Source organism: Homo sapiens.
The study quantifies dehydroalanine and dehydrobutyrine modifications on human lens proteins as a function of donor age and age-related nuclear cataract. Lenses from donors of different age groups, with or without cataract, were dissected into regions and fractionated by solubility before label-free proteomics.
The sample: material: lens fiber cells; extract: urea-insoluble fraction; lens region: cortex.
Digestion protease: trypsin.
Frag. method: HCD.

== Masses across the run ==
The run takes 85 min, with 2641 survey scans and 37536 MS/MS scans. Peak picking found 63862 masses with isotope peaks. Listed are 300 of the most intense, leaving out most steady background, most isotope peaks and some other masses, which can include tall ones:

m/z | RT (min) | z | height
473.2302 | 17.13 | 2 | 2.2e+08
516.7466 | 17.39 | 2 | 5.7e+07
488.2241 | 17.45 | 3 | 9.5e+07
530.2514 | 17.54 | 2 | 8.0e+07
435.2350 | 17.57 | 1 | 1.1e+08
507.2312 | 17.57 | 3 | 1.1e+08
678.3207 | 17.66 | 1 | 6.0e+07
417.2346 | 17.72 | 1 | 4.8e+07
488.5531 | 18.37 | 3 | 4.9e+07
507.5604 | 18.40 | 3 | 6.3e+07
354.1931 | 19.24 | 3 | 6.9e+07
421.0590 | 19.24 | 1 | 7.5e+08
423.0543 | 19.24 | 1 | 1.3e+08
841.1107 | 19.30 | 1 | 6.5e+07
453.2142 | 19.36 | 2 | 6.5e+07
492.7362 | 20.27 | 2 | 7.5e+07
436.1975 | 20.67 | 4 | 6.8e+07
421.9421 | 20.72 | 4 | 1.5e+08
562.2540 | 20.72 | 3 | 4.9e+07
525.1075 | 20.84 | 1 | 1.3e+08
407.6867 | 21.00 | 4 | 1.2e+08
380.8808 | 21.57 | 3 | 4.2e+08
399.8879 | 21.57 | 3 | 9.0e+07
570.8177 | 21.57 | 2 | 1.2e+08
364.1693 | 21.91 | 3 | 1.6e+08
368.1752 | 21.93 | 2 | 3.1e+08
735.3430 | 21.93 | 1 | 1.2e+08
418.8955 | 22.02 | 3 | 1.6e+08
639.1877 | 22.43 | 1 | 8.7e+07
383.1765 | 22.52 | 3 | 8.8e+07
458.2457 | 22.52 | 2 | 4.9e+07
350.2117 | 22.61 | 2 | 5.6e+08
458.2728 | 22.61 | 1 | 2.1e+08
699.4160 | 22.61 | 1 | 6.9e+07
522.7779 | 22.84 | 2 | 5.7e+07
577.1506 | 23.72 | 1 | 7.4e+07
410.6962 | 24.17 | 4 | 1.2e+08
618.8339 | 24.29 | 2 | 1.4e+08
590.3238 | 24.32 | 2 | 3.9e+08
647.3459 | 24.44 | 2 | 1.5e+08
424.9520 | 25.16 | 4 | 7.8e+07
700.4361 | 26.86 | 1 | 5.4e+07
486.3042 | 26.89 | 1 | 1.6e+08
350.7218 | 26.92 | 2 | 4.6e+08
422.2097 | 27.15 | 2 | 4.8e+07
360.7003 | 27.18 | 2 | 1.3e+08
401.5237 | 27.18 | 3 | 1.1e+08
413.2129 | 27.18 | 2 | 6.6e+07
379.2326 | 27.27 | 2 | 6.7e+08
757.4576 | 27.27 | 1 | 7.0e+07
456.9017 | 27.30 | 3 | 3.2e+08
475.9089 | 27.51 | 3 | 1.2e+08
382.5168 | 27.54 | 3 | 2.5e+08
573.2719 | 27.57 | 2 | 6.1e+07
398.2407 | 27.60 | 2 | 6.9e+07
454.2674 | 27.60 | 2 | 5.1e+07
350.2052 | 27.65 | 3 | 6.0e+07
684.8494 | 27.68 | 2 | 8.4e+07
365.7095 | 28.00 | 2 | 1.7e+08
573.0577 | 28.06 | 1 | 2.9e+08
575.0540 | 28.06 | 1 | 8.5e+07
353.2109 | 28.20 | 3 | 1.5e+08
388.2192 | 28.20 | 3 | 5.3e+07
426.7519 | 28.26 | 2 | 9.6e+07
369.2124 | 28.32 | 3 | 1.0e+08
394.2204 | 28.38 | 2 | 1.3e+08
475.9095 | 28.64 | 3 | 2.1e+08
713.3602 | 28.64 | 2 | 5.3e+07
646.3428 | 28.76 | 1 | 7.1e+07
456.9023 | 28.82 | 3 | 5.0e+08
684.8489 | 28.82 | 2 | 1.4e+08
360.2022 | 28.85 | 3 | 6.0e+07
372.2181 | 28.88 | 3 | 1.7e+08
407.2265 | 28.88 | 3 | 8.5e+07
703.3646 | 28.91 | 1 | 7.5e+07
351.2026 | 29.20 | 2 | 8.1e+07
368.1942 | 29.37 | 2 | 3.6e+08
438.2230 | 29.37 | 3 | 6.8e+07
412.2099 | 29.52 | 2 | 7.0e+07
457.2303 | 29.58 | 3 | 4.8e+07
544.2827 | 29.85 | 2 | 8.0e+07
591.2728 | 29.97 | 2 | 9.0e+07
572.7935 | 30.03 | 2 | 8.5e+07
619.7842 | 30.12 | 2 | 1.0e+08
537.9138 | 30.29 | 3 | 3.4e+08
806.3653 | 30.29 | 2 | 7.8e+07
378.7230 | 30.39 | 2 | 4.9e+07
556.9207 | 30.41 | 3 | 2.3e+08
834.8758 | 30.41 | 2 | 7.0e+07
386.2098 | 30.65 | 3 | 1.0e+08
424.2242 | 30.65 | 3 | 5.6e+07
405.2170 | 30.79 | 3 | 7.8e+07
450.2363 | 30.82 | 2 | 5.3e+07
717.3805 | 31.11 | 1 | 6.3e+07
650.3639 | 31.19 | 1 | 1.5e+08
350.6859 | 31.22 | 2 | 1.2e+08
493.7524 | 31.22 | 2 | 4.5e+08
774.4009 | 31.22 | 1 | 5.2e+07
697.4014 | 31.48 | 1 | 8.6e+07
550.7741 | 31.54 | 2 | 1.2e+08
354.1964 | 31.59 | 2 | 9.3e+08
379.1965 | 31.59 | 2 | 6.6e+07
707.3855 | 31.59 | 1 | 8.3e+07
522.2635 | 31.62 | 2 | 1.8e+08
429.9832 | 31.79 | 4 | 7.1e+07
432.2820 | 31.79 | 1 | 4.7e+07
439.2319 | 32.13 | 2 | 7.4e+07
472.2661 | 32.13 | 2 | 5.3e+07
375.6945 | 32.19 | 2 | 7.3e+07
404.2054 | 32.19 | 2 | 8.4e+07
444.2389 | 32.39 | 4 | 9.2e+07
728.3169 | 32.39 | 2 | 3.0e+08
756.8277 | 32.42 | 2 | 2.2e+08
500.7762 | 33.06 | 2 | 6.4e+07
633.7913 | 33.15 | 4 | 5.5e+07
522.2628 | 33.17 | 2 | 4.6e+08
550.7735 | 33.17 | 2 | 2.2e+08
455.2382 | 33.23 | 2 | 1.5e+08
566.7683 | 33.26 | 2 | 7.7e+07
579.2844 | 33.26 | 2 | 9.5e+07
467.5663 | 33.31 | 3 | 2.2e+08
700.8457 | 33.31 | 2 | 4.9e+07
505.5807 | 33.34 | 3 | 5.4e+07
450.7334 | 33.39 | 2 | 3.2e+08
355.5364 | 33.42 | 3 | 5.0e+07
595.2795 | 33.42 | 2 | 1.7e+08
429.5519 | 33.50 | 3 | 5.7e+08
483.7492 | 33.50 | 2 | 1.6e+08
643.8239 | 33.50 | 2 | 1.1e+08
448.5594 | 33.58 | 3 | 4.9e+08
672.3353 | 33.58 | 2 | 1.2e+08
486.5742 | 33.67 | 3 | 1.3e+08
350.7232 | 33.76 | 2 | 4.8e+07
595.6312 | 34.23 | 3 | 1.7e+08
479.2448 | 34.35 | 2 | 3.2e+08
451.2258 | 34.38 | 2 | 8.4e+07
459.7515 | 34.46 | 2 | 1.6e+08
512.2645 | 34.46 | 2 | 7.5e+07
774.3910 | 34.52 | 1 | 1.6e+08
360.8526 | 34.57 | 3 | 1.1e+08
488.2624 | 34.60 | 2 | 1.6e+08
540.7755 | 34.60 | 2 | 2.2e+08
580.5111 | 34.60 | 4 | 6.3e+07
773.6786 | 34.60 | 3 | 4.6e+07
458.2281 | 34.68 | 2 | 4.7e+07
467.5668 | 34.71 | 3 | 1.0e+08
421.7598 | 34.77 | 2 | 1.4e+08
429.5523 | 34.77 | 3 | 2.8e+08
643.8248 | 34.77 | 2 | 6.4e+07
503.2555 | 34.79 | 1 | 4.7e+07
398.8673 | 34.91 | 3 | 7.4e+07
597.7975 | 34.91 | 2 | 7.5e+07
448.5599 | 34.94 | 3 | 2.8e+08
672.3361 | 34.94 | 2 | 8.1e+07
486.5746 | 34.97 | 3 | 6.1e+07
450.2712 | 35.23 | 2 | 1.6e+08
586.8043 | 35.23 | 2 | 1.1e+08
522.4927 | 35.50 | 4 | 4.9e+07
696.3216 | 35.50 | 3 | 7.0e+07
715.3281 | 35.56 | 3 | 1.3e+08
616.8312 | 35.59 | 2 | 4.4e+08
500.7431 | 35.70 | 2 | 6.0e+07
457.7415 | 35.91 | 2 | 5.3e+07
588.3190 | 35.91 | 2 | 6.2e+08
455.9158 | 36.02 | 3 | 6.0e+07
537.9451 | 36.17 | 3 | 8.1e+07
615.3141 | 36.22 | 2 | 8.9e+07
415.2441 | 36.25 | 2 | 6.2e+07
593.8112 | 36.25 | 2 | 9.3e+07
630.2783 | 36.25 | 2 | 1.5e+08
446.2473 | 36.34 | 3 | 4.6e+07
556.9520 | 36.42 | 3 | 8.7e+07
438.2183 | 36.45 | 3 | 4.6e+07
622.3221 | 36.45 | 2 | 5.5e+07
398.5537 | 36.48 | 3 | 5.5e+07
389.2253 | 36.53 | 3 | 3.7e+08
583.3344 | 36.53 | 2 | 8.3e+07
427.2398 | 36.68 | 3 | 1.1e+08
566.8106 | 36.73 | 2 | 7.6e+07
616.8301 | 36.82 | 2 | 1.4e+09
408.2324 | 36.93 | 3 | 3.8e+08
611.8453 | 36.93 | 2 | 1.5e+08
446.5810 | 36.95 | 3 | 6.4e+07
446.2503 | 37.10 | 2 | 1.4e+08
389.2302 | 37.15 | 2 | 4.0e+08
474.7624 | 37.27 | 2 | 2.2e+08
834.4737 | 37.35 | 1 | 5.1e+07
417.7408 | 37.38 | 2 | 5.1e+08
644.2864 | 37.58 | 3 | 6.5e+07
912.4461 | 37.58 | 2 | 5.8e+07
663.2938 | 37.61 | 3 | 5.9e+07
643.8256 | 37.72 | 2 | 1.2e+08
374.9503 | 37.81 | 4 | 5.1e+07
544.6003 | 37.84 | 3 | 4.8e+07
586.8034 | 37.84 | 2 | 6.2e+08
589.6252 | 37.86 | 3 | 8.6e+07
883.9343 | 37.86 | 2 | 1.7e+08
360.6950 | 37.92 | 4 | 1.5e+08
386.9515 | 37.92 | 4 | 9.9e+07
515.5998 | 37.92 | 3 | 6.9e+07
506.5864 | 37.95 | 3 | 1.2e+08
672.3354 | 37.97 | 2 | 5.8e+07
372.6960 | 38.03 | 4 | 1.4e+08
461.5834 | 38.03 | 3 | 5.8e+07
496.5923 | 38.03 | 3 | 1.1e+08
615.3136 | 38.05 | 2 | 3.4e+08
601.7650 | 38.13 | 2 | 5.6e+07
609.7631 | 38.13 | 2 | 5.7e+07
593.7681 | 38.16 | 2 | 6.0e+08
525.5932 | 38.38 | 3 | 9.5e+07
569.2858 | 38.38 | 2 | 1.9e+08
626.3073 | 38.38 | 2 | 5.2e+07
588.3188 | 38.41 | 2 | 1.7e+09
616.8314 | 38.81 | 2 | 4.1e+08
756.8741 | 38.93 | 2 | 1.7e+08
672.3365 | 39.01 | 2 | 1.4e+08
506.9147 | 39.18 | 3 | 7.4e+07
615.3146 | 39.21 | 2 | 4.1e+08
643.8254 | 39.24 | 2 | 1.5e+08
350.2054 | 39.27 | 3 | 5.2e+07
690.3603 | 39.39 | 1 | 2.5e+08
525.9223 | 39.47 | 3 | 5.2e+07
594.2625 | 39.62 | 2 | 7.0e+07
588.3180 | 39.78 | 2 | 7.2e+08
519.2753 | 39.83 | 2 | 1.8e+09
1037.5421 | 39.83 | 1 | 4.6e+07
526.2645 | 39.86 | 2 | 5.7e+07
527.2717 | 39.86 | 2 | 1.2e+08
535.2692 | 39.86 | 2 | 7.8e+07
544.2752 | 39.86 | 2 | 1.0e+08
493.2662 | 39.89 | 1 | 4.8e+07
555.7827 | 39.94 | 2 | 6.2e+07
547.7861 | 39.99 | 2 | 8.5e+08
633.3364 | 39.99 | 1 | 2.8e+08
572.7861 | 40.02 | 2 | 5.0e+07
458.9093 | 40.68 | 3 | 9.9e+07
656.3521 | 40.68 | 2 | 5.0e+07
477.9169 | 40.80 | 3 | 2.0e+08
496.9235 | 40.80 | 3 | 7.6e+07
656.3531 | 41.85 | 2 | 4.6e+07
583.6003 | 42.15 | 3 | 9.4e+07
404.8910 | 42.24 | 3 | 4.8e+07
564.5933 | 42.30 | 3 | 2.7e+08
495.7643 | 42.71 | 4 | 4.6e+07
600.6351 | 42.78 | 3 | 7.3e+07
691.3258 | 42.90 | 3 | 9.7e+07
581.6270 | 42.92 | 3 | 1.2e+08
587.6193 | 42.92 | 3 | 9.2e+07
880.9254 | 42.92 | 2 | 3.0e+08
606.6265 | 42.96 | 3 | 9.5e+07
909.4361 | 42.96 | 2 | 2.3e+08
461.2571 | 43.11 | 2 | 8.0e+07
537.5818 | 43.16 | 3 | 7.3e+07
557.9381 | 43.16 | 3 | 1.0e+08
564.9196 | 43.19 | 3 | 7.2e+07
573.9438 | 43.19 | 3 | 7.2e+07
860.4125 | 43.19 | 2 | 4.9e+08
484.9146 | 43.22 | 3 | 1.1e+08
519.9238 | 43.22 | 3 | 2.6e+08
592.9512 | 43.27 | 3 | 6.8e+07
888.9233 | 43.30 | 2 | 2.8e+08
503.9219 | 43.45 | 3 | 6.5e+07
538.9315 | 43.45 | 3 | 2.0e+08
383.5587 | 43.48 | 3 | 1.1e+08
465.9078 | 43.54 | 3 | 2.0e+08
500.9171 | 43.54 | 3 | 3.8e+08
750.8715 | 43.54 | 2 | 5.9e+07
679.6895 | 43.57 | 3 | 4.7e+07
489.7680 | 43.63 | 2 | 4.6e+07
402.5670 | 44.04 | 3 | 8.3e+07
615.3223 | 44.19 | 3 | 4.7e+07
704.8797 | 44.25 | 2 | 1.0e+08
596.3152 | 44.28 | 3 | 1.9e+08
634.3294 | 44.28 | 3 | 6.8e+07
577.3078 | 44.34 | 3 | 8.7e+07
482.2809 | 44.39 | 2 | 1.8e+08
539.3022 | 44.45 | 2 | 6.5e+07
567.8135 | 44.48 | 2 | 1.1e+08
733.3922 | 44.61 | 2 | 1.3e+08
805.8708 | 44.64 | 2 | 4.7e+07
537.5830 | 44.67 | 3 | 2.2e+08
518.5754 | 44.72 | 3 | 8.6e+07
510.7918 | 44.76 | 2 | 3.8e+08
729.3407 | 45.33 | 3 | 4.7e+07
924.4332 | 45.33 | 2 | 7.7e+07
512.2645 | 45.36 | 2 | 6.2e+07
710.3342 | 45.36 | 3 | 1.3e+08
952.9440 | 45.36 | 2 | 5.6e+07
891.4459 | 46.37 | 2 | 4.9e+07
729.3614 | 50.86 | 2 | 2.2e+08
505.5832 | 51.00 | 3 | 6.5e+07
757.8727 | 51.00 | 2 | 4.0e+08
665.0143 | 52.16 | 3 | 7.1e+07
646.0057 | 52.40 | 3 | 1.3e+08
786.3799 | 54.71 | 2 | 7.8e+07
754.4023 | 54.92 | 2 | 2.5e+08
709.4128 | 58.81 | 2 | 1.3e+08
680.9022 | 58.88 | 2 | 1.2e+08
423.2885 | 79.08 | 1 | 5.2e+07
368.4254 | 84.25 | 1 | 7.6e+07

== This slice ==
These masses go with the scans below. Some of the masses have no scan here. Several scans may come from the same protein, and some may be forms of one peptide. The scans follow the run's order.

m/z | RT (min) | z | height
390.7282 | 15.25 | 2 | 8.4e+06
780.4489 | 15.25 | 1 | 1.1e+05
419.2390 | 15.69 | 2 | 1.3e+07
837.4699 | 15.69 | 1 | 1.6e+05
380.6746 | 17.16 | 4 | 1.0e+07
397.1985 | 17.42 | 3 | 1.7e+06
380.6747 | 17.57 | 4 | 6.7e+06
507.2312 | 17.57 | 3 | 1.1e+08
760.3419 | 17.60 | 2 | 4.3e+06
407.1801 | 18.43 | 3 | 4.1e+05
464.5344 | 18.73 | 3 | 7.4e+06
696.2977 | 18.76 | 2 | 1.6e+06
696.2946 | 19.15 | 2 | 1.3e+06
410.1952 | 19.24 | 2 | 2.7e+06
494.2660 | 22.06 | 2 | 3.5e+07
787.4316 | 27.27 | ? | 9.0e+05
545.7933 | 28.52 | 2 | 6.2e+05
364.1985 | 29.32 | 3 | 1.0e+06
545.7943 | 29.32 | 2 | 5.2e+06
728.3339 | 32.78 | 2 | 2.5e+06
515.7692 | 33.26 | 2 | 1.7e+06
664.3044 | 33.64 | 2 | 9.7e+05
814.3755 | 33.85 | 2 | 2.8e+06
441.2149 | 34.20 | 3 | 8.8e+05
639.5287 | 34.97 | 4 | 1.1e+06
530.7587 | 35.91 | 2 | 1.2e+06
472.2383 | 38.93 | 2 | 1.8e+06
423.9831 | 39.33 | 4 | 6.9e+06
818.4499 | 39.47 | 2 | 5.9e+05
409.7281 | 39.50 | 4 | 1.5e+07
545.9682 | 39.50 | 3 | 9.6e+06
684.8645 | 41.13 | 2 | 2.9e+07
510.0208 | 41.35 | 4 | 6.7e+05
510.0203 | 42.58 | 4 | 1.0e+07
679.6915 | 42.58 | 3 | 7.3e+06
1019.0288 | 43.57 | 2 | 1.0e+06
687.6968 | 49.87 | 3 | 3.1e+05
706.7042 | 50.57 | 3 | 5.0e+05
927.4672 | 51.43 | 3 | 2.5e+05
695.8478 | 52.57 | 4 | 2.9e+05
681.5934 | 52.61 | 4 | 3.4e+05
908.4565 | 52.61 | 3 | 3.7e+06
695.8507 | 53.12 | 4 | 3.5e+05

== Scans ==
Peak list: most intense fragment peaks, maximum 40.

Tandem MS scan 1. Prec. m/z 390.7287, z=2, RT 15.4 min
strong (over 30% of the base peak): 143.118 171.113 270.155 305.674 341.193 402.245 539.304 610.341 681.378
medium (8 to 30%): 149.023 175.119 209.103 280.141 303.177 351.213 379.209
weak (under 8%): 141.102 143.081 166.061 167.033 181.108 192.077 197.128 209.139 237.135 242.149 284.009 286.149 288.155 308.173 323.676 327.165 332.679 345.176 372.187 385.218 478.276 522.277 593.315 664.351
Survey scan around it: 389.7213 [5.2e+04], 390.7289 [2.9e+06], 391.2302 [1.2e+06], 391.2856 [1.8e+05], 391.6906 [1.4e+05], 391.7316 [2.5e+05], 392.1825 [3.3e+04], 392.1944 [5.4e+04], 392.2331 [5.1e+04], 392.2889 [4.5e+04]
Peak assignments:
y1	175.119
y2	303.177
y3	402.245
y4	539.304
y4^2+	270.155
y5	610.341
y5^2+	305.674
y6	681.378
y6^2+	341.193
b2	171.113
b3	242.149
b4	379.209
b5	478.276
y2-17	286.149
y3-17	385.218
y4-17	522.277
y5-17	593.315
y6-17	664.351
y6-17^2+	332.679
a2	143.118
a4	351.213
int(AA)	143.081
int(AH-28)	181.108
int(AH)	209.103
int(HV-28)	209.139
int(HV)	237.135
int(AAH)	280.141
int(AHV)	308.173
Ranking:
  VAAHVQR (almost certain, 99%)

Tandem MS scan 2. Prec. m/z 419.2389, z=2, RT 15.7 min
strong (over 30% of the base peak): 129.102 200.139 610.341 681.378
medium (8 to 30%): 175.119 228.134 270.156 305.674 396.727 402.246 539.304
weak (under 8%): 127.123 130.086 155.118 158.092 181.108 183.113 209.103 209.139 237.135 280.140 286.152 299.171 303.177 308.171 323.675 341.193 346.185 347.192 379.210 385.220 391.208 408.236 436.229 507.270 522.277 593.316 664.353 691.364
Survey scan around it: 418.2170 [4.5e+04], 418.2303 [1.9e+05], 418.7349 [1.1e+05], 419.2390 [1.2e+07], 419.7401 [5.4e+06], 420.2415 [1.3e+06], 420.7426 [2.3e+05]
Against scan 1, the neutral mass is about 57.02 Da heavier. The peaks in common include scan 1's y2, y3, y4, y4^2+, y5, y5^2+, y6 and y6^2+. Moved by the same mass: scan 1's b2 to 228.134, b3 to 299.171, b4 to 436.229.
Peak assignments:
y1	175.119
y2	303.177
y3	402.246
y4	539.304
y4^2+	270.156
y5	610.341
y5^2+	305.674
y6	681.378
y6^2+	341.193
b2	228.134
b3	299.171
b4	436.229
y1-17	158.092
y2-17	286.152
y3-17	385.220
y4-17	522.277
y5-17	593.316
y6-17	664.353
a1	129.102
a2	200.139
a4	408.236
int(AH-28)	181.108
int(AH)	209.103
int(HV-28)	209.139
int(HV)	237.135
int(AAH)	280.140
int(AHV)	308.171
int(AAHV)	379.210
Ranking:
  [Carbamidomethyl]-VAAHVQR (highly likely, 85%)

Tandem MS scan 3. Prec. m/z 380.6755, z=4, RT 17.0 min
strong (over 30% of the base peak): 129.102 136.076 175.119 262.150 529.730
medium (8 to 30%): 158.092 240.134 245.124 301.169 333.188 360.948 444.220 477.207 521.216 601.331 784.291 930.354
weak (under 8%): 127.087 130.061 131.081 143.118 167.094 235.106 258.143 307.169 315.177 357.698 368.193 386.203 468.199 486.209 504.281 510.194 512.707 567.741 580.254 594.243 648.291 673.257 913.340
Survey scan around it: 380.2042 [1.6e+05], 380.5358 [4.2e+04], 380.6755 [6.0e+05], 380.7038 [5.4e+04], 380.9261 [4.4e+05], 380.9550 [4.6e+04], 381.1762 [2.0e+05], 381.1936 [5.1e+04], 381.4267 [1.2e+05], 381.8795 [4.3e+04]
Peak assignments:
y1	175.119
y2	262.150
y3	333.188
y3^2+	167.094
y6	648.291
y8^2+	486.209
y9^2+	567.741
b2	258.143
b3	386.203
b8^2+	529.730
b9^2+	594.243
y1-17	158.092
y2-17	245.124
y3-18	315.177
y4-18	444.220
y8-18^2+	477.207
b2-18	240.134
b3-18	368.193
b8-17^2+	521.216
int(EH[Carbamidomethyl]AD)	510.194
imm. Y	136.076
Ranking:
  KEQYEH[Carbamidomethyl]ADEASR (about even, 55%)
  KEQYE[Carbamidomethyl]HADEASR (less likely, 20%)
These differ only in where the modification sits.

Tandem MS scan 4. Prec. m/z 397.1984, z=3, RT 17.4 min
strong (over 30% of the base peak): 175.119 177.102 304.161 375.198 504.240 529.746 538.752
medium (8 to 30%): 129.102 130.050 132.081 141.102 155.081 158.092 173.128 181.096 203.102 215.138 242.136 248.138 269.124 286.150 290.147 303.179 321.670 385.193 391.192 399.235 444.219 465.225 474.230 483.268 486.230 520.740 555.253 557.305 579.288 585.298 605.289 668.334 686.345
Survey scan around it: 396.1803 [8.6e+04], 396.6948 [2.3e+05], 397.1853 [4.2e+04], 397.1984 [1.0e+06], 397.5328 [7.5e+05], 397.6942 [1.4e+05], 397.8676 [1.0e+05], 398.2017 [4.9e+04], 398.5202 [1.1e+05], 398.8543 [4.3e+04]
Peak assignments:
y1	175.119
y2	304.161
y3	375.198
y4	504.240
y5	605.289
y8^2+	474.230
y9^2+	538.752
b3	399.235
b5	585.298
b6	686.345
y1-17	158.092
y2-18	286.150
y4-18	486.230
y8-18^2+	465.225
y9-18^2+	529.746
b6-18	668.334
a2	215.138
a5	557.305
prec-18^3+	391.192
int(RQ[Deamidated]GT)	444.219
Ranking:
  LERQ[Deamidated]GTEAQ[Deamidated]R (almost certain, 98%)

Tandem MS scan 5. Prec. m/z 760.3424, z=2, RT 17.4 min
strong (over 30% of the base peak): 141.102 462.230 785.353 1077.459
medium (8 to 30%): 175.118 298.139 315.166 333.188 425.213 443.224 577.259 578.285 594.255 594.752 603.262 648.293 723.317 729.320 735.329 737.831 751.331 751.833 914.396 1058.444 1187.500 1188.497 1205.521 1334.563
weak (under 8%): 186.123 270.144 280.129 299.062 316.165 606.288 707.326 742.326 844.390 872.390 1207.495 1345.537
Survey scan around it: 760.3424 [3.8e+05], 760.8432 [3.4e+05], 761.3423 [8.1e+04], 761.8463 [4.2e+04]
Peak assignments:
y1	175.118
y3	333.188
y4	462.230
y5	577.259
y6	648.293
y7	785.353
y8	914.396
y9	1077.459
y10	1205.521
y10^2+	603.262
y11	1334.563
b1	186.123
b2	315.166
b3	443.224
b4	606.288
b5	735.329
b6	872.390
b8	1058.444
b9	1187.500
b9^2+	594.255
y3-17	316.165
y10-17	1188.497
y10-17^2+	594.752
b2-17	298.139
b3-18	425.213
a6	844.390
prec-18^2+	751.331
prec-17^2+	751.833
Ranking:
  [Carbamidomethyl]-KEQYEHADEASR (highly likely, 85%)

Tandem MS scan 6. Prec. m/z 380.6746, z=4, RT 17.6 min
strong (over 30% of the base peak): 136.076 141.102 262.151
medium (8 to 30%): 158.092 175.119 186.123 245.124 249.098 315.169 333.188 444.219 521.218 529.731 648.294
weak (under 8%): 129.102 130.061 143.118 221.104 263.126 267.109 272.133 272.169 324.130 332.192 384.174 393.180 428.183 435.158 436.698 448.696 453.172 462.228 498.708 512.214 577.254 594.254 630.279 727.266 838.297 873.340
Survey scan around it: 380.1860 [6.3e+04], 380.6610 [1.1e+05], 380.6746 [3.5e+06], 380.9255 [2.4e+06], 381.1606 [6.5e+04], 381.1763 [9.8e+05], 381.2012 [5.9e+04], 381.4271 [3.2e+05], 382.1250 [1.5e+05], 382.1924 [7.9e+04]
The same neutral mass as scan 5, in a different charge state and at about the same time. Recurring here: that scan's b1, b2, b9^2+, y1, y3, y4, y5 and y6.
Peak assignments:
y1	175.119
y2	262.151
y3	333.188
y4	462.228
y5	577.254
y6	648.294
y7^2+	393.180
b1	186.123
b2	315.169
b6^2+	436.698
b8^2+	529.731
b9^2+	594.254
y1-17	158.092
y2-17	245.124
y4-18	444.219
y6-18	630.279
y7-18^2+	384.174
y8-18^2+	448.696
b6-17^2+	428.183
b8-17^2+	521.218
int(EH-18)	249.098
int(EH)	267.109
int(HAD)	324.130
int(EHAD)	453.172
imm. Y	136.076
Ranking:
  [Carbamidomethyl]-KEQYEHADEASR (more likely than not, 80%)
  K[Carbamidomethyl]EQYEHADEASR (less likely, 5%)
These differ only in where the modification sits.

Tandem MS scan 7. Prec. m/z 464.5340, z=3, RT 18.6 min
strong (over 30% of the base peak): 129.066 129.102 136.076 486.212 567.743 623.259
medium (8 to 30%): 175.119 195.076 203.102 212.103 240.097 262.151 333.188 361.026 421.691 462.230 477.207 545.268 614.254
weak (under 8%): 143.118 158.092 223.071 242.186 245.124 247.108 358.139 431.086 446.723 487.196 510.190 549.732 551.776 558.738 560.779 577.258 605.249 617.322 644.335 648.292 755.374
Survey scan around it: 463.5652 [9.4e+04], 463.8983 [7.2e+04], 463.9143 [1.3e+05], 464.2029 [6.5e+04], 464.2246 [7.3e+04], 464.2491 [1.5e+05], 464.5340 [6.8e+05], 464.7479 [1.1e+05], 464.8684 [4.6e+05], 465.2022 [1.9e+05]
Relative to scan 5, this peptide measures about 128.09 Da lighter. Recurring here: scan 5's y1, y3, y4, y5 and y6.
Peak assignments:
y1	175.119
y2	262.151
y3	333.188
y4	462.230
y5	577.258
y6	648.292
y7^2+	421.691
y8^2+	486.212
y9^2+	567.743
y1-17	158.092
y2-17	245.124
y8-18^2+	477.207
y9-18^2+	558.738
y10-17^2+	623.259
b2-18	240.097
int(YEH[Carbamidomethyl])	487.196
int(EH[Carbamidomethyl]AD)	510.190
imm. Y	136.076
Ranking:
  EQYEH[Carbamidomethyl]ADEASR (highly likely, 90%)

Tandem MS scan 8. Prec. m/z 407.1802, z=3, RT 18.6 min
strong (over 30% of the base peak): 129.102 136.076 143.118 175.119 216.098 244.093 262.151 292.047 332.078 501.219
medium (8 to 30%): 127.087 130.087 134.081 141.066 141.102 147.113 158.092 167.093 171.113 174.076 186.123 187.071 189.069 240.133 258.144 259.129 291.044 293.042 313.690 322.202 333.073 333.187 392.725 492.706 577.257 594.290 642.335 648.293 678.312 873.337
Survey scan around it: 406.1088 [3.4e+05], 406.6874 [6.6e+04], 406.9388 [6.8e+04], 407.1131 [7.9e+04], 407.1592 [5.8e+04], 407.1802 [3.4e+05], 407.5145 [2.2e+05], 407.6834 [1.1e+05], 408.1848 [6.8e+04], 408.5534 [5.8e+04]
Peak assignments:
b2	258.144
b5	678.312
b8^2+	501.219
b2-18	240.133
b8-17^2+	492.706
imm. Y	136.076
Ranking:
  KEQYEHADEA (about even, 55%)

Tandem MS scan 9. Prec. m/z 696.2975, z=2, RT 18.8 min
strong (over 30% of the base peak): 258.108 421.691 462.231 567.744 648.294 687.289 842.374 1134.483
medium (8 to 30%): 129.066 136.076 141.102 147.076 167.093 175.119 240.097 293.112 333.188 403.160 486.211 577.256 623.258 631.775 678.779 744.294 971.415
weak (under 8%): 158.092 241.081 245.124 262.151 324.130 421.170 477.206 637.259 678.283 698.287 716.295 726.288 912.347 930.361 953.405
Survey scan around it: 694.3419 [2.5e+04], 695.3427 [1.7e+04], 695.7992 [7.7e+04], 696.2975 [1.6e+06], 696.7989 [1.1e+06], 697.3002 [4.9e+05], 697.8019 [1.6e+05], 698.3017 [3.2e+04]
Same neutral mass as scan 7, at another charge and at about the same time. Recurring here: scan 7's y2, y3, y4, y5, y6, y7^2+, y8^2+ and y9^2+.
Peak assignments:
y1	175.119
y2	262.151
y3	333.188
y4	462.231
y5	577.256
y6	648.294
y7	842.374
y7^2+	421.691
y8	971.415
y8^2+	486.211
y9	1134.483
y9^2+	567.744
y10^2+	631.775
b2	258.108
b3	421.170
b5	744.294
b7	930.361
y1-17	158.092
y2-17	245.124
y8-18	953.405
y8-18^2+	477.206
y10-17^2+	623.258
b2-18	240.097
b2-17	241.081
b3-18	403.160
b5-18	726.288
b7-18	912.347
a5	716.295
prec-18^2+	687.289
int(YE)	293.112
int(EH[Carbamidomethyl])	324.130
imm. Y	136.076
Ranking:
  EQYEH[Carbamidomethyl]ADEASR (highly likely, 90%)

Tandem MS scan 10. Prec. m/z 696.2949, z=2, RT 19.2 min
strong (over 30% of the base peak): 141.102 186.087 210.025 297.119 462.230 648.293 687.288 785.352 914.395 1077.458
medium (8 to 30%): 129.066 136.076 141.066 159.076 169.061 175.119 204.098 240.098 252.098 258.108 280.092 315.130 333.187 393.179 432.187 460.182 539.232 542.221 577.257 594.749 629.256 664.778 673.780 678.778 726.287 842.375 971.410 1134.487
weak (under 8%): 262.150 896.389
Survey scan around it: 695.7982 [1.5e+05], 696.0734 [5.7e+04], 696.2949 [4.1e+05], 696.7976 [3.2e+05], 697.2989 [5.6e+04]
Peak assignments:
y1	175.119
y2	262.150
y3	333.187
y4	462.230
y5	577.257
y6	648.293
y7	785.352
y7^2+	393.179
y8	914.395
y9	1077.458
y9^2+	539.232
b2	315.130
y8-18	896.389
y10-17^2+	594.749
b2-18	297.119
b3-18	460.182
b5-18	726.287
a1	159.076
prec-18^2+	687.288
imm. Y	136.076
Ranking:
  E[Carbamidomethyl]QYEHADEASR (about even, 50%)
  [Carbamidomethyl]-EQYEHADEASR (less likely, 25%)
These differ only in where the modification sits.

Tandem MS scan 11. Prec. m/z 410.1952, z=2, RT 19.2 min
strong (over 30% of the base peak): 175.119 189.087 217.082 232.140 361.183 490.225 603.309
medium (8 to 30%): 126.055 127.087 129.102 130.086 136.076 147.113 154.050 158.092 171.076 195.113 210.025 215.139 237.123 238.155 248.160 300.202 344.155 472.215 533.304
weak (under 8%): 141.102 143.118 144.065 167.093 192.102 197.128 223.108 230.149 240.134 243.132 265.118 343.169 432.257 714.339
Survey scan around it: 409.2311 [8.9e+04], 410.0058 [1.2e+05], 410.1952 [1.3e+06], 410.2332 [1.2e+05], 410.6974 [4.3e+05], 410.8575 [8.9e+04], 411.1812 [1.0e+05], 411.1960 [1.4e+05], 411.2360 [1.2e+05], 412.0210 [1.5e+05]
Peak assignments:
y1	175.119
y2	232.140
y3	361.183
y4	490.225
y5	603.309
b2	217.082
y1-17	158.092
y3-18	343.169
y3-17	344.155
y4-18	472.215
y6-18	714.339
a2	189.087
int(Q[Deamidated]L-28)	215.139
int(Q[Deamidated]L)	243.132
Ranking:
  SQ[Deamidated]LEEGR (almost certain, 98%)

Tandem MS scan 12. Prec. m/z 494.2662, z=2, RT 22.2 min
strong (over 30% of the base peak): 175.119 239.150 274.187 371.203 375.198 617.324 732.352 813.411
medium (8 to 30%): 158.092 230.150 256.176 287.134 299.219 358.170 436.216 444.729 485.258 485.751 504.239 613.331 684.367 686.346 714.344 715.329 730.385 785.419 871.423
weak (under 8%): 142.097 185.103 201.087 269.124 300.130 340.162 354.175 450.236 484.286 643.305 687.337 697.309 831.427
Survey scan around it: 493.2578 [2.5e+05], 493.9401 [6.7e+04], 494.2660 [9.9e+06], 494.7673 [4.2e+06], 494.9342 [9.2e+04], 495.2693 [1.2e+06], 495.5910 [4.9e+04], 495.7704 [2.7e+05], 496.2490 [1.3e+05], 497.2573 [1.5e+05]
Peak assignments:
y1	175.119
y3	375.198
y4	504.239
y5	617.324
y6	732.352
y7^2+	444.729
b2	256.176
b3	371.203
b4	484.286
b5	613.331
b6	684.367
b7	813.411
y1-17	158.092
y2-17	287.134
y3-17	358.170
y6-18	714.344
y6-17	715.329
y7-17	871.423
y7-17^2+	436.216
b2-17	239.150
b3-17	354.175
a7	785.419
prec-18^2+	485.258
prec-17^2+	485.751
int(EA)	201.087
Ranking:
  VRDLEAER (almost certain, 99%)

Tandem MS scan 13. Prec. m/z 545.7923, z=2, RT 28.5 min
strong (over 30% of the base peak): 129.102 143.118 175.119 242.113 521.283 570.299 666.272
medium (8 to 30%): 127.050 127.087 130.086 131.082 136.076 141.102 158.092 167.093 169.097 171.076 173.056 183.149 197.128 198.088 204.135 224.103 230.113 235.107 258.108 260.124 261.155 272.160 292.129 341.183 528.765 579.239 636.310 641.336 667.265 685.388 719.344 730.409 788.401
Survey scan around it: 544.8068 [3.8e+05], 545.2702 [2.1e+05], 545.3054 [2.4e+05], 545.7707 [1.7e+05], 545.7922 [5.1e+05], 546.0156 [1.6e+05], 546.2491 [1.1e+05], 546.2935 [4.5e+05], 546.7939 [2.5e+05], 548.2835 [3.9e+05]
Peak assignments:
y1	175.119
y4	521.283
y5	636.310
b4	570.299
b5	641.336
b6	788.401
y1-17	158.092
Ranking:
  [Carbamidomethyl]-RQLDAFQR (about even, 55%)

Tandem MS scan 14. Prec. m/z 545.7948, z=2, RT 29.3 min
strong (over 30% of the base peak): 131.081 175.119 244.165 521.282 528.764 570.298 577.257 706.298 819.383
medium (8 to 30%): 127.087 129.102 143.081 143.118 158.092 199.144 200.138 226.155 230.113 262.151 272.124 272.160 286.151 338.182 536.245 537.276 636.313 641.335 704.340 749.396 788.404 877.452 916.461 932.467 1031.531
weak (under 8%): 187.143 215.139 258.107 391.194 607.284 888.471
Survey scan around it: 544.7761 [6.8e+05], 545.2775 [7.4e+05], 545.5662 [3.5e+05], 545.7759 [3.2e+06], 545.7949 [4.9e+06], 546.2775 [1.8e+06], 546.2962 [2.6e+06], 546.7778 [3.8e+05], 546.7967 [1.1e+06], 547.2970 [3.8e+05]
Peak assignments:
y1	175.119
y4	521.282
y5	636.313
y6	749.396
y7	877.452
b4	570.298
b5	641.335
b6	788.404
b7	916.461
y1-17	158.092
y2-17	286.151
a7	888.471
prec-17^2+	537.276
Ranking:
  [Carbamidomethyl]-RQLDAFQR (more likely than not, 80%)

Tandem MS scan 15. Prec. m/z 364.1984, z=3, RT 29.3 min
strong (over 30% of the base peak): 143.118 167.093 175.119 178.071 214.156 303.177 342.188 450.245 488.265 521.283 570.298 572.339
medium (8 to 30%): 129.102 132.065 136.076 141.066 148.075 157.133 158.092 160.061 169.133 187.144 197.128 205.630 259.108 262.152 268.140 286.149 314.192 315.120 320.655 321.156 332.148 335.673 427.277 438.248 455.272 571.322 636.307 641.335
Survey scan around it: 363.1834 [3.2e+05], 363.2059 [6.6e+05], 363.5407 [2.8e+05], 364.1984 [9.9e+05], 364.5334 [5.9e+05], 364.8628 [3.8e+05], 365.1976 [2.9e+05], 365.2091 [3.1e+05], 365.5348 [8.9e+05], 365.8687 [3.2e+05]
Peak assignments:
y1	175.119
y2	303.177
y3	450.245
y4	521.283
y5	636.307
b2	342.188
b3	455.272
b4	570.298
b5	641.335
y1-17	158.092
y2-17	286.149
b3-17	438.248
a2	314.192
a3	427.277
Ranking:
  [Carbamidomethyl]-RQLDAFQR (more likely than not, 70%)

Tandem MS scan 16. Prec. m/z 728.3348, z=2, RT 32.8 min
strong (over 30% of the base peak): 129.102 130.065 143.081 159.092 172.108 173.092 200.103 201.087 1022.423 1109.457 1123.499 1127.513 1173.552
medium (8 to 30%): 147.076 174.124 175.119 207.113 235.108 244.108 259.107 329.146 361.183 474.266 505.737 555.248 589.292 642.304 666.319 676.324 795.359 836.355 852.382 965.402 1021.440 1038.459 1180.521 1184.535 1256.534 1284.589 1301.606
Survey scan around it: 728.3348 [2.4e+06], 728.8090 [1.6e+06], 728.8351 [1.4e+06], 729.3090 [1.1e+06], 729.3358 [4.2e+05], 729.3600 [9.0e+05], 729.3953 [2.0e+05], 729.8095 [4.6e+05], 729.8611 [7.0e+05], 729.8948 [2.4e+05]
Peak assignments:
y2	147.076
y11	1184.535
b2	143.081
b11	1123.499
int(PERPAD)	666.319
imm. W	159.092
Ranking:
  AAEPERPADEGWAG (about even, 55%)

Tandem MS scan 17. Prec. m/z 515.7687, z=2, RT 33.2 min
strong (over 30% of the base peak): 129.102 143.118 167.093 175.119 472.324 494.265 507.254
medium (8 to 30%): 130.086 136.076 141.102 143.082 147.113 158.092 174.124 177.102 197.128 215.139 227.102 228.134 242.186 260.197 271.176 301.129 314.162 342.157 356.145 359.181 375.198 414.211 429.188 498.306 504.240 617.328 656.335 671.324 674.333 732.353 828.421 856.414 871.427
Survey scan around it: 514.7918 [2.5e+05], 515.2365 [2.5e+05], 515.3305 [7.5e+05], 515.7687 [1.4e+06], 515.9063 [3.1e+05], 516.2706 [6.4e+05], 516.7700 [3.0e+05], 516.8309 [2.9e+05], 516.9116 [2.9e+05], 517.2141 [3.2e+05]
Compared with scan 12, this peptide measures about 43.00 Da heavier. Shared peaks include scan 12's y1, y3, y4, y5 and y6. Shifted by that mass: that scan's b3 to 414.211, b5 to 656.335, b7 to 856.414.
Peak assignments:
y1	175.119
y3	375.198
y4	504.240
y5	617.328
y6	732.353
b1	143.082
b3	414.211
b5	656.335
b7	856.414
y1-17	158.092
y7-17	871.427
a7	828.421
prec-17^2+	507.254
Ranking:
  [Carbamyl]-VRDLEAER (highly likely, 85%)

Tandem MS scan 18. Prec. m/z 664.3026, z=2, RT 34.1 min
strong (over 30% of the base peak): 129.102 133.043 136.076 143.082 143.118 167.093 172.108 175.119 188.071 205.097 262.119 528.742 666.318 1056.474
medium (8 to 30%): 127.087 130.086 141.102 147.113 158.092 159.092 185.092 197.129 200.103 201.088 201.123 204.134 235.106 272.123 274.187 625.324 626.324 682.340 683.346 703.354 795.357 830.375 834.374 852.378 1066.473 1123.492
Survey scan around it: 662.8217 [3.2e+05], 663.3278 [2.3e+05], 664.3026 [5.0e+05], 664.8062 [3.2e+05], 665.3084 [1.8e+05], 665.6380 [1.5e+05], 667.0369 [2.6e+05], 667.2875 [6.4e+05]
Peak assignments:
y1	205.097
y2	262.119
y7	830.375
y9	1056.474
y9^2+	528.742
b2	143.082
b3	272.123
b10	1066.473
b11	1123.492
int(PERPAD)	666.318
imm. W	159.092
Ranking:
  AAEPERPADEGW (more likely than not, 80%)

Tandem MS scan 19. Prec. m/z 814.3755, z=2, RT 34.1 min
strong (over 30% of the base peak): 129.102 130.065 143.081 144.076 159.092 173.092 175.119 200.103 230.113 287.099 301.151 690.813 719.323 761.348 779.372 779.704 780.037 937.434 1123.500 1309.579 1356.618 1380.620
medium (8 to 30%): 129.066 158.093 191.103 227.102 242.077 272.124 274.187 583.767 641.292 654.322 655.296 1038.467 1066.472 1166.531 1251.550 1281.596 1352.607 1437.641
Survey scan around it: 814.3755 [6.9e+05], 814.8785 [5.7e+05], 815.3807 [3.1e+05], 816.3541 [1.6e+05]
Peak assignments:
y2	191.103
y13	1356.618
b2	143.081
b3	272.124
b6	654.322
b9	937.434
b10	1066.472
b11	1123.500
b12	1309.579
b12^2+	655.296
b13	1380.620
b13^2+	690.813
b14	1437.641
b14^2+	719.323
y2-18	173.092
y3-18	230.113
y4-18	301.151
int(AG)	129.066
int(AGA)	200.103
int(EP)	227.102
imm. W	159.092
Ranking:
  AAEPERPADEGWAGAT (almost certain, 99%)

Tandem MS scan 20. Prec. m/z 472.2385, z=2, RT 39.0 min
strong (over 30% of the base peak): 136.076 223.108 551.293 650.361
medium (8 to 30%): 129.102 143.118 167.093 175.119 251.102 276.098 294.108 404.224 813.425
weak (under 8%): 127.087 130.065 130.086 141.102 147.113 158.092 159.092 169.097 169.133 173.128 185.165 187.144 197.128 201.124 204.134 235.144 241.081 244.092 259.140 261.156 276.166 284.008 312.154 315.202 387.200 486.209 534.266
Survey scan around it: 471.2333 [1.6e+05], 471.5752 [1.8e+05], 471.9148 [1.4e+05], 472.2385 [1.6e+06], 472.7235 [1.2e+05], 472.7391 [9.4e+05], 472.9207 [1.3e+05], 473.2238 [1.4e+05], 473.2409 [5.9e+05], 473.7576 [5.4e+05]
Peak assignments:
y1	175.119
y2	276.166
y3	404.224
y4	551.293
y5	650.361
y6	813.425
b2	294.108
y1-17	158.092
y2-17	259.140
y3-17	387.200
y4-17	534.266
b2-18	276.098
imm. Y	136.076
Ranking:
  [Carbamyl]-SYVFQTR (highly likely, 90%)

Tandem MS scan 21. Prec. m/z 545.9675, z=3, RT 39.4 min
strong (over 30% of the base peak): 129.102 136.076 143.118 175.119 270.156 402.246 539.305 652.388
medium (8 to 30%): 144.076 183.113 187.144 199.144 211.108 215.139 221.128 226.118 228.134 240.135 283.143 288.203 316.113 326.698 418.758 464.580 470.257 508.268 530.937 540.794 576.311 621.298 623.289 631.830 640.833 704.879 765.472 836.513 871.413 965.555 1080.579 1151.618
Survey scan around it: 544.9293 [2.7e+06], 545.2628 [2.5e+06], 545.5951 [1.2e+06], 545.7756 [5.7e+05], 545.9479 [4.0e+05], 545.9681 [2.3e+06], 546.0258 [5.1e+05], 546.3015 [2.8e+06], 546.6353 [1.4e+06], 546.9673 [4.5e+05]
Peak assignments:
y1	175.119
y2	288.203
y3	402.246
y4	539.305
y4^2+	270.156
y5	652.388
y5^2+	326.698
y6	765.472
y7	836.513
y7^2+	418.758
y8	965.555
y9	1080.579
y9^2+	540.794
y10	1151.618
y10^2+	576.311
y11^2+	640.833
y12^2+	704.879
y12^3+	470.257
y13^3+	508.268
b2	228.134
b8	871.413
y11-18^2+	631.830
b2-17	211.108
int(EAD)	316.113
Ranking:
  LNKEADEALLHNLR (almost certain, 99%)

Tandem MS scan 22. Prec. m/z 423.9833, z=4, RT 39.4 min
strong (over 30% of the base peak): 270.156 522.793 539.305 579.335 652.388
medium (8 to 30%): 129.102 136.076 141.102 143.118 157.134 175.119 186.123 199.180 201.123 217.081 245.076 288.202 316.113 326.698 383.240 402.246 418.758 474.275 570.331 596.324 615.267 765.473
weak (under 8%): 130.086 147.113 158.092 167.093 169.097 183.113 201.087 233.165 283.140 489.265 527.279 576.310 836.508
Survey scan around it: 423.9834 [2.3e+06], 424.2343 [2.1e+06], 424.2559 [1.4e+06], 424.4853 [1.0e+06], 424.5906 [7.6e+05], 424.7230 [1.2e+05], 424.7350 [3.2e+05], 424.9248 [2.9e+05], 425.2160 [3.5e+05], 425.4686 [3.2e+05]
Compared with scan 21, this peptide measures about 57.02 Da heavier. The peaks in common include scan 21's y4, y4^2+, y5, y5^2+, y6, y7, y7^2+ and y10^2+.
Peak assignments:
y1	175.119
y2	288.202
y3	402.246
y4	539.305
y4^2+	270.156
y5	652.388
y5^2+	326.698
y6	765.473
y6^2+	383.240
y7	836.508
y7^2+	418.758
y10^2+	576.310
y1-17	158.092
y8-18^2+	474.275
a1	143.118
int(EA)	201.087
int(DE-28)	217.081
int(DE)	245.076
int(EAD)	316.113
Ranking:
  [Carbamidomethyl]-LNKEADEALLHNLR (more likely than not, 65%)

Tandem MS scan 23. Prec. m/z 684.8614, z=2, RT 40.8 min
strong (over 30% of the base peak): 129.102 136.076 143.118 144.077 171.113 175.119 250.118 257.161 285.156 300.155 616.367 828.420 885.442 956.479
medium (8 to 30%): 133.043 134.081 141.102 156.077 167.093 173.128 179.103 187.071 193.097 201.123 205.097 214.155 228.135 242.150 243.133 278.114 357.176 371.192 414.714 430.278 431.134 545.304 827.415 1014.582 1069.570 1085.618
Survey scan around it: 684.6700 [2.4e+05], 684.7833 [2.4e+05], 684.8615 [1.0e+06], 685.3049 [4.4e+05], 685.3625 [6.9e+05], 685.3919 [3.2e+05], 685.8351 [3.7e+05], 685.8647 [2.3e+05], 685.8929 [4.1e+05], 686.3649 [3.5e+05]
Peak assignments:
y1	175.119
y4	430.278
y5	545.304
y7	828.420
y7^2+	414.714
y8	885.442
y9	956.479
y10	1069.570
b2	171.113
b3	300.155
a2	143.118
int(GE)	187.071
int(LAG)	242.150
int(EL)	243.133
int(GELA)	371.192
Ranking:
  LGELAGPE[Carbamidomethyl]DALAR (more likely than not, 70%)

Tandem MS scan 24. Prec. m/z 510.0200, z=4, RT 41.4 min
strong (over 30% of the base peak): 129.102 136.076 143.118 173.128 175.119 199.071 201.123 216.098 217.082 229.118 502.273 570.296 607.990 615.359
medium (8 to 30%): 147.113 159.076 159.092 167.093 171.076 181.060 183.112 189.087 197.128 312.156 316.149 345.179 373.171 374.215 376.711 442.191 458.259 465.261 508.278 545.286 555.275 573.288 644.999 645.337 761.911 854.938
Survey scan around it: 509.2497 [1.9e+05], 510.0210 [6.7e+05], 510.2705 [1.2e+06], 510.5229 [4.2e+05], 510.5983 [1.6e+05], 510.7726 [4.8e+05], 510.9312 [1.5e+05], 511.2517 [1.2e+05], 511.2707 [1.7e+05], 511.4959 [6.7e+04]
Peak assignments:
y1	175.119
y3	374.215
y4	502.273
y5	615.359
y6^2+	376.711
y12^3+	465.261
y13^2+	761.911
y13^3+	508.278
y14^2+	854.938
y14^3+	570.296
y15^3+	607.990
b2	216.098
b2-17	199.071
b3-17	312.156
int(LS-28)	173.128
int(LS-18)	183.112
int(LS)	201.123
int(EV)	229.118
Ranking:
  SQLE[Carbamidomethyl]EGREVLSHLQAQR (about even, 55%)
  SQLEEGRE[Carbamidomethyl]VLSHLQAQR (less likely, 5%)
  SQLEE[Carbamidomethyl]GREVLSHLQAQR (less likely, 5%)
These differ only in where the modification sits.

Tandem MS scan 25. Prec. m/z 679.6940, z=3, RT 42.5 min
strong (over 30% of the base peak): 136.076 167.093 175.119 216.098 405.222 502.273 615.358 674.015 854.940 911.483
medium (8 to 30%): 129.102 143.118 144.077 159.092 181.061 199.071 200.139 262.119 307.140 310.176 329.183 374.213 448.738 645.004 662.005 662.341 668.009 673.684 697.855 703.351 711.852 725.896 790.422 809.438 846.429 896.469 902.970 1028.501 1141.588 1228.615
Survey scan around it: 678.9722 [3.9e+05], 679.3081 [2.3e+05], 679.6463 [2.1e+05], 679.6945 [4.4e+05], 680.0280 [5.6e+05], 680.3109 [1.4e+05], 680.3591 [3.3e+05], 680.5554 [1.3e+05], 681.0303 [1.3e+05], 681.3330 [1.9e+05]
Peak assignments:
y1	175.119
y3	374.213
y4	502.273
y5	615.358
y6	809.438
y6^2+	405.222
y7	896.469
y7^2+	448.738
y12^2+	725.896
y13^2+	790.422
y14^2+	854.940
y15^2+	911.483
b2	216.098
b3	329.183
b9	1028.501
b10	1141.588
b11	1228.615
b12^2+	711.852
y14-17^2+	846.429
y15-17^2+	902.970
b2-17	199.071
prec-18^3+	673.684
prec-17^3+	674.015
Ranking:
  SQLEEGREVLSH[Carbamidomethyl]LQAQR (highly likely, 90%)

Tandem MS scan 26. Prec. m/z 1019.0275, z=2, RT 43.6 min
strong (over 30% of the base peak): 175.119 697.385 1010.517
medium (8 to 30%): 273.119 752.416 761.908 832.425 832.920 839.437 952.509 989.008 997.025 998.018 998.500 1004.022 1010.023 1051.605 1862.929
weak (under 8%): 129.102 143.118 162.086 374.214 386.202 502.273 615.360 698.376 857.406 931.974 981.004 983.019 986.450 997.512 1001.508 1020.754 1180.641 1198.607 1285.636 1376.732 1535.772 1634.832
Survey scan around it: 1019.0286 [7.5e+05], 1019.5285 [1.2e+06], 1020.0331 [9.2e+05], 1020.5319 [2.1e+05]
Same neutral mass as scan 25, in a different charge state. A modification may sit on another residue here, which would move the fragments between the two sites. Recurring here: that scan's y1, y3, y4 and y5.
Peak assignments:
y1	175.119
y3	374.214
y4	502.273
y5	615.360
y6	752.416
y9	1051.605
y10	1180.641
y12^2+	697.385
y13^2+	761.908
b2	273.119
b3	386.202
b7	857.406
b8	986.450
b10	1198.607
b11	1285.636
b13	1535.772
b14^2+	832.425
b16	1862.929
b16^2+	931.974
y12-17	1376.732
y14-17	1634.832
prec-18^2+	1010.023
prec-17^2+	1010.517
b14^2+ 13C	832.920
Ranking:
  [Carbamidomethyl]-SQLEEGREVLSHLQAQR (more likely than not, 70%)

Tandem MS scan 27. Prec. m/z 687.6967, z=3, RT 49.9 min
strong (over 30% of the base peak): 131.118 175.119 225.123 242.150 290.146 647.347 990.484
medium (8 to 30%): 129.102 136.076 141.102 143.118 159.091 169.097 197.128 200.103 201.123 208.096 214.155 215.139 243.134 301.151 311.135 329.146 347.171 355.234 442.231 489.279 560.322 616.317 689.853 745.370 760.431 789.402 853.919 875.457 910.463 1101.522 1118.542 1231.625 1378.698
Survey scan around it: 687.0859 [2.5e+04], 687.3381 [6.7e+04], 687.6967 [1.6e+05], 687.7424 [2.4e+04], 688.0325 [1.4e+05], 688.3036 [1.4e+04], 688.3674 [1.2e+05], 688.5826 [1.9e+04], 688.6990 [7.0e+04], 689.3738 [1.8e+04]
Peak assignments:
y1	175.119
y2	290.146
y4	489.279
y6	647.347
y7	760.431
y8	875.457
y9	990.484
y10	1118.542
y11	1231.625
y11^2+	616.317
y12	1378.698
y12^2+	689.853
y14^2+	789.402
y15^2+	853.919
y16^2+	910.463
b2	242.150
b3	355.234
y10-17	1101.522
y13-17^2+	745.370
b2-17	225.123
a2	214.155
int(AQ)	200.103
int(IS)	201.123
int(LE-28)	215.139
int(LE)	243.134
int(EAQ-18)	311.135
int(EAQ)	329.146
int(AQF)	347.171
int(QLEA)	442.231
Ranking:
  LQLEAQFLQDDISAAKDR (almost certain, 99%)

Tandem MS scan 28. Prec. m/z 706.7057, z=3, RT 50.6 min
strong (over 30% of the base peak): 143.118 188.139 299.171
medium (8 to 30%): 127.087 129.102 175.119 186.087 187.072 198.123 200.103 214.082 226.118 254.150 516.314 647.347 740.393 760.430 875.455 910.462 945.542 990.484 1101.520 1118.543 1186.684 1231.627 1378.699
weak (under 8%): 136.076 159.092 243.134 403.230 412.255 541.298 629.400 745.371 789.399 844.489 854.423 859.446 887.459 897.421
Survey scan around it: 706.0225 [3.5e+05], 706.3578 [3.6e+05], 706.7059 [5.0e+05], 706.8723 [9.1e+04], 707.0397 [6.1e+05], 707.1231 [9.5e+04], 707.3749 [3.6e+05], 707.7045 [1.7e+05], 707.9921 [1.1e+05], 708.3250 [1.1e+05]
Compared with scan 27, the neutral mass is about 57.03 Da heavier. The peaks in common include scan 27's y7, y8, y9, y10, y11, y12, y14^2+ and y16^2+. Shifted by that mass: scan 27's b2 to 299.171, b3 to 412.255.
Peak assignments:
y1	175.119
y6	647.347
y7	760.430
y8	875.455
y9	990.484
y10	1118.543
y11	1231.627
y12	1378.699
y14^2+	789.399
y16^2+	910.462
b2	299.171
b3	412.255
b4	541.298
b6	740.393
b7	887.459
y10-17	1101.520
y13-17^2+	745.371
a1	143.118
int(AQ)	200.103
int(LE)	243.134
Ranking:
  [Carbamidomethyl]-LQLEAQFLQDDISAAKDR (more likely than not, 70%)

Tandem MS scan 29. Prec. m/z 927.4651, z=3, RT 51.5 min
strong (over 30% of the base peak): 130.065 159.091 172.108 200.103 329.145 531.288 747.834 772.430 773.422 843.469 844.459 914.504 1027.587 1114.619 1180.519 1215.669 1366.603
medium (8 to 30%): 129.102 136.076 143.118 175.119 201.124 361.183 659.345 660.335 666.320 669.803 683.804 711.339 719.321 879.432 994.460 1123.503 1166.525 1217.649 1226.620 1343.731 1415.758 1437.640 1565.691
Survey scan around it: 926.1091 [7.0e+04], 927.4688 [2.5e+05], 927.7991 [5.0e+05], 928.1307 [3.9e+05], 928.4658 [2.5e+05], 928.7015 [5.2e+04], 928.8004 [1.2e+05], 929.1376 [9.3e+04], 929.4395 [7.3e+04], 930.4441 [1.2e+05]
Peak assignments:
y1	175.119
y3	361.183
y5	531.288
y6	659.345
y7	772.430
y8	843.469
y9	914.504
y10	1027.587
y11	1114.619
y12	1215.669
y14	1343.731
y24^2+	1226.620
b2	200.103
b3	329.145
b6	711.339
b8	879.432
b9	994.460
b10	1123.503
b11	1180.519
b12	1366.603
b12^2+	683.804
b13	1437.640
b13^2+	719.321
b14^2+	747.834
b15	1565.691
a2	172.108
int(SL)	201.124
int(PERPAD)	666.320
imm. W	159.091
Ranking:
  [Carbamidomethyl]-AAEPERPADEGWAGATSLAALQGLGER (about even, 60%)

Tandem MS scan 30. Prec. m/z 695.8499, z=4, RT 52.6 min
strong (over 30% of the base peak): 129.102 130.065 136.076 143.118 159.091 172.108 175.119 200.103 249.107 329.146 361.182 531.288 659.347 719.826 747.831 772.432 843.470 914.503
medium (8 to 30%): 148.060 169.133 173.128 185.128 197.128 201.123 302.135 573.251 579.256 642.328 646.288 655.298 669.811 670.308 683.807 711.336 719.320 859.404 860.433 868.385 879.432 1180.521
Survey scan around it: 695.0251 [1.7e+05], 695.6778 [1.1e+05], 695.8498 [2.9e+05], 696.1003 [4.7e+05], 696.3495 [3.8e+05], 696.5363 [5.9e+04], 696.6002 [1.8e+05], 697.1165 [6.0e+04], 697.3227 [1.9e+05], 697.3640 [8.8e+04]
Peak assignments:
y1	175.119
y3	361.182
y5	531.288
y6	659.347
y7	772.432
y8	843.470
y9	914.503
b2	200.103
b3	329.146
b6	711.336
b8	879.432
b11	1180.521
b12^2+	683.807
b13^2+	719.320
b14^2+	747.831
y6-17	642.328
b17-18^2+	868.385
a2	172.108
int(SL-28)	173.128
int(LA)	185.128
int(SL)	201.123
imm. W	159.091
Ranking:
  [Carbamidomethyl]-AAEPERPADEGWAGATSLAALQGLGER (more likely than not, 70%)

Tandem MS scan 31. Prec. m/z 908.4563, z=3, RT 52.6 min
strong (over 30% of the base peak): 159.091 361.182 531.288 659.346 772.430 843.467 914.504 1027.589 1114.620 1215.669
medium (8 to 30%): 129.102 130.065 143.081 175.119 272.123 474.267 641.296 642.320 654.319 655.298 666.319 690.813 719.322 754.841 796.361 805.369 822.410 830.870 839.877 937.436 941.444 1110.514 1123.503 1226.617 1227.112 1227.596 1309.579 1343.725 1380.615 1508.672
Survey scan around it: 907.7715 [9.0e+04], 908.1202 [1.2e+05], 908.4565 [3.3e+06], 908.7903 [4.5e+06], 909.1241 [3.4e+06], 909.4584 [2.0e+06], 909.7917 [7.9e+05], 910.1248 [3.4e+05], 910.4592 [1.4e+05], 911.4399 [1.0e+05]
Against scan 19, this peptide measures about 1095.61 Da heavier. The peaks in common include scan 19's b6, b9, b11, b12, b12^2+, b13, b13^2+ and b14^2+.
Peak assignments:
y1	175.119
y3	361.182
y4	474.267
y5	531.288
y6	659.346
y7	772.430
y8	843.467
y9	914.504
y10	1027.589
y11	1114.620
y12	1215.669
y14	1343.725
y24^2+	1226.617
b2	143.081
b3	272.123
b6	654.319
b8	822.410
b9	937.436
b11	1123.503
b12	1309.579
b12^2+	655.298
b13	1380.615
b13^2+	690.813
b14^2+	719.322
b15	1508.672
b15^2+	754.841
b16^2+	805.369
y6-17	642.320
b16-18^2+	796.361
b17-18^2+	839.877
int(PERPAD)	666.319
imm. W	159.091
y24^2+ 13C	1227.112
Ranking:
  AAEPERPADEGWAGATSLAALQGLGER (almost certain, 99%)

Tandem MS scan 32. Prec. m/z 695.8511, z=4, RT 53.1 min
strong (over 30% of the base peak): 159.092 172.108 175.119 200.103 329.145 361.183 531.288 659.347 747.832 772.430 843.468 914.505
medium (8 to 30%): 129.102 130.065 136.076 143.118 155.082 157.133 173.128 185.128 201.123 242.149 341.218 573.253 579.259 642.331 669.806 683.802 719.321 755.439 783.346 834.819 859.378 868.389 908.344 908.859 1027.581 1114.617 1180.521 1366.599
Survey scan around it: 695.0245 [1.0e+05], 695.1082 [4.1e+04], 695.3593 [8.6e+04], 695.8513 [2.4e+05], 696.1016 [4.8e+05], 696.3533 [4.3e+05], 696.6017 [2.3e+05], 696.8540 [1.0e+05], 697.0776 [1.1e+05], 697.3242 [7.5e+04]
Against scan 31, this peptide measures about 57.03 Da heavier. Recurring here: that scan's y3, y5, y6, y7, y8, y9, y10 and y11. Moved by the same mass, divided by the ion's charge: scan 31's b2 to 200.103, b3 to 329.145, b11 to 1180.521, b12 to 1366.599, b12^2+ to 683.802.
Peak assignments:
y1	175.119
y3	361.183
y5	531.288
y6	659.347
y7	772.430
y8	843.468
y9	914.505
y10	1027.581
y11	1114.617
b2	200.103
b3	329.145
b11	1180.521
b12	1366.599
b12^2+	683.802
b13^2+	719.321
b14^2+	747.832
b15^2+	783.346
b17-18^2+	868.389
a2	172.108
int(LA-28)	157.133
int(SL-28)	173.128
int(LA)	185.128
int(SL)	201.123
int(LQ)	242.149
imm. W	159.092
Ranking:
  [Carbamidomethyl]-AAEPERPADEGWAGATSLAALQGLGER (about even, 55%)

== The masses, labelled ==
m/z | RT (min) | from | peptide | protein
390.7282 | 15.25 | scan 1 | VAAHVQR | BFSP1
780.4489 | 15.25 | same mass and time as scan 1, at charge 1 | VAAHVQR | BFSP1
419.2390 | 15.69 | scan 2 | [Carbamidomethyl]-VAAHVQR | BFSP1
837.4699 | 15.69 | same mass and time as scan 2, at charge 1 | [Carbamidomethyl]-VAAHVQR | BFSP1
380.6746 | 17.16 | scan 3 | KEQYEH[Carbamidomethyl]ADEASR (uncertain) | BFSP1, if the peptide is right
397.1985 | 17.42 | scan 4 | LERQ[Deamidated]GTEAQ[Deamidated]R | BFSP1
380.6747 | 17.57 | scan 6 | [Carbamidomethyl]-KEQYEHADEASR (site uncertain) | BFSP1
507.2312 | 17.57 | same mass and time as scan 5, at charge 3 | [Carbamidomethyl]-KEQYEHADEASR | BFSP1
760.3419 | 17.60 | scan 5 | [Carbamidomethyl]-KEQYEHADEASR | BFSP1
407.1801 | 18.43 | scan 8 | KEQYEHADEA (uncertain) | BFSP1, if the peptide is right
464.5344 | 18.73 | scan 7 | EQYEH[Carbamidomethyl]ADEASR | BFSP1
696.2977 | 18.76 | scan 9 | EQYEH[Carbamidomethyl]ADEASR | BFSP1
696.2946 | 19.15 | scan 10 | E[Carbamidomethyl]QYEHADEASR (only a guess) | BFSP1, if the peptide is right
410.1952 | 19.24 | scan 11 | SQ[Deamidated]LEEGR | BFSP1
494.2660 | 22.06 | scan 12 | VRDLEAER | BFSP1
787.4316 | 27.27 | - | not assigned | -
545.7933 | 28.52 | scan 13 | [Carbamidomethyl]-RQLDAFQR (uncertain) | BFSP1, if the peptide is right
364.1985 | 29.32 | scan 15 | [Carbamidomethyl]-RQLDAFQR (uncertain) | BFSP1, if the peptide is right
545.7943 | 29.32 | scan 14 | [Carbamidomethyl]-RQLDAFQR (uncertain) | BFSP1, if the peptide is right
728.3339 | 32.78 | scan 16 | AAEPERPADEGWAG (uncertain) | BFSP1, if the peptide is right
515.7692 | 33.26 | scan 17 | [Carbamyl]-VRDLEAER | BFSP1
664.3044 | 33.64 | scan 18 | AAEPERPADEGW (uncertain) | BFSP1, if the peptide is right
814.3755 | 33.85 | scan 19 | AAEPERPADEGWAGAT | BFSP1
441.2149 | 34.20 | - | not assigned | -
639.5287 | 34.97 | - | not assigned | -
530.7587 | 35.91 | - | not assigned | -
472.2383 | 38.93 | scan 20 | [Carbamyl]-SYVFQTR | BFSP1
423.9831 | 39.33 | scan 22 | [Carbamidomethyl]-LNKEADEALLHNLR (uncertain) | BFSP1, if the peptide is right
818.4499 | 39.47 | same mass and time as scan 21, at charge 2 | LNKEADEALLHNLR | BFSP1
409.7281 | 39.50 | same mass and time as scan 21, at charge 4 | LNKEADEALLHNLR | BFSP1
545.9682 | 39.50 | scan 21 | LNKEADEALLHNLR | BFSP1
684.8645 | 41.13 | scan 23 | LGELAGPE[Carbamidomethyl]DALAR (uncertain) | BFSP1, if the peptide is right
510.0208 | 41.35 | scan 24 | SQLE[Carbamidomethyl]EGREVLSHLQAQR (uncertain) | BFSP1, if the peptide is right
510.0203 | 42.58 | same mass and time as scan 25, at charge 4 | SQLEEGREVLSH[Carbamidomethyl]LQAQR | BFSP1
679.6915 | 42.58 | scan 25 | SQLEEGREVLSH[Carbamidomethyl]LQAQR | BFSP1
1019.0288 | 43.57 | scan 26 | [Carbamidomethyl]-SQLEEGREVLSHLQAQR (uncertain) | BFSP1, if the peptide is right
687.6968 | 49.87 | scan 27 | LQLEAQFLQDDISAAKDR | BFSP1
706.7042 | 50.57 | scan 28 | [Carbamidomethyl]-LQLEAQFLQDDISAAKDR (uncertain) | BFSP1, if the peptide is right
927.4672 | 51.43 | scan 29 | [Carbamidomethyl]-AAEPERPADEGWAGATSLAALQGLGER (uncertain) | BFSP1, if the peptide is right
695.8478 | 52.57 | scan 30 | [Carbamidomethyl]-AAEPERPADEGWAGATSLAALQGLGER (uncertain) | BFSP1, if the peptide is right
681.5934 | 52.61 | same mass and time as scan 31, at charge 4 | AAEPERPADEGWAGATSLAALQGLGER | BFSP1
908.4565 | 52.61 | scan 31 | AAEPERPADEGWAGATSLAALQGLGER | BFSP1
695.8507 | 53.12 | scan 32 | [Carbamidomethyl]-AAEPERPADEGWAGATSLAALQGLGER (uncertain) | BFSP1, if the peptide is right

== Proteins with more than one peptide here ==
- Scans 1, 2, 4, 5, 6, 7, 9, 11, 12, 17, 19, 20, 21, 25, 27 and 31: 12 peptides of Filensin (BFSP1, Q12934). These scans cover residues 5-57, 99-106, 109-118, 144-175 and 223-239 of its 665 residues. Scans 3, 8, 10, 13, 14, 15, 16, 18, 22, 23, 24, 26, 28, 29, 30 and 32 may belong here too.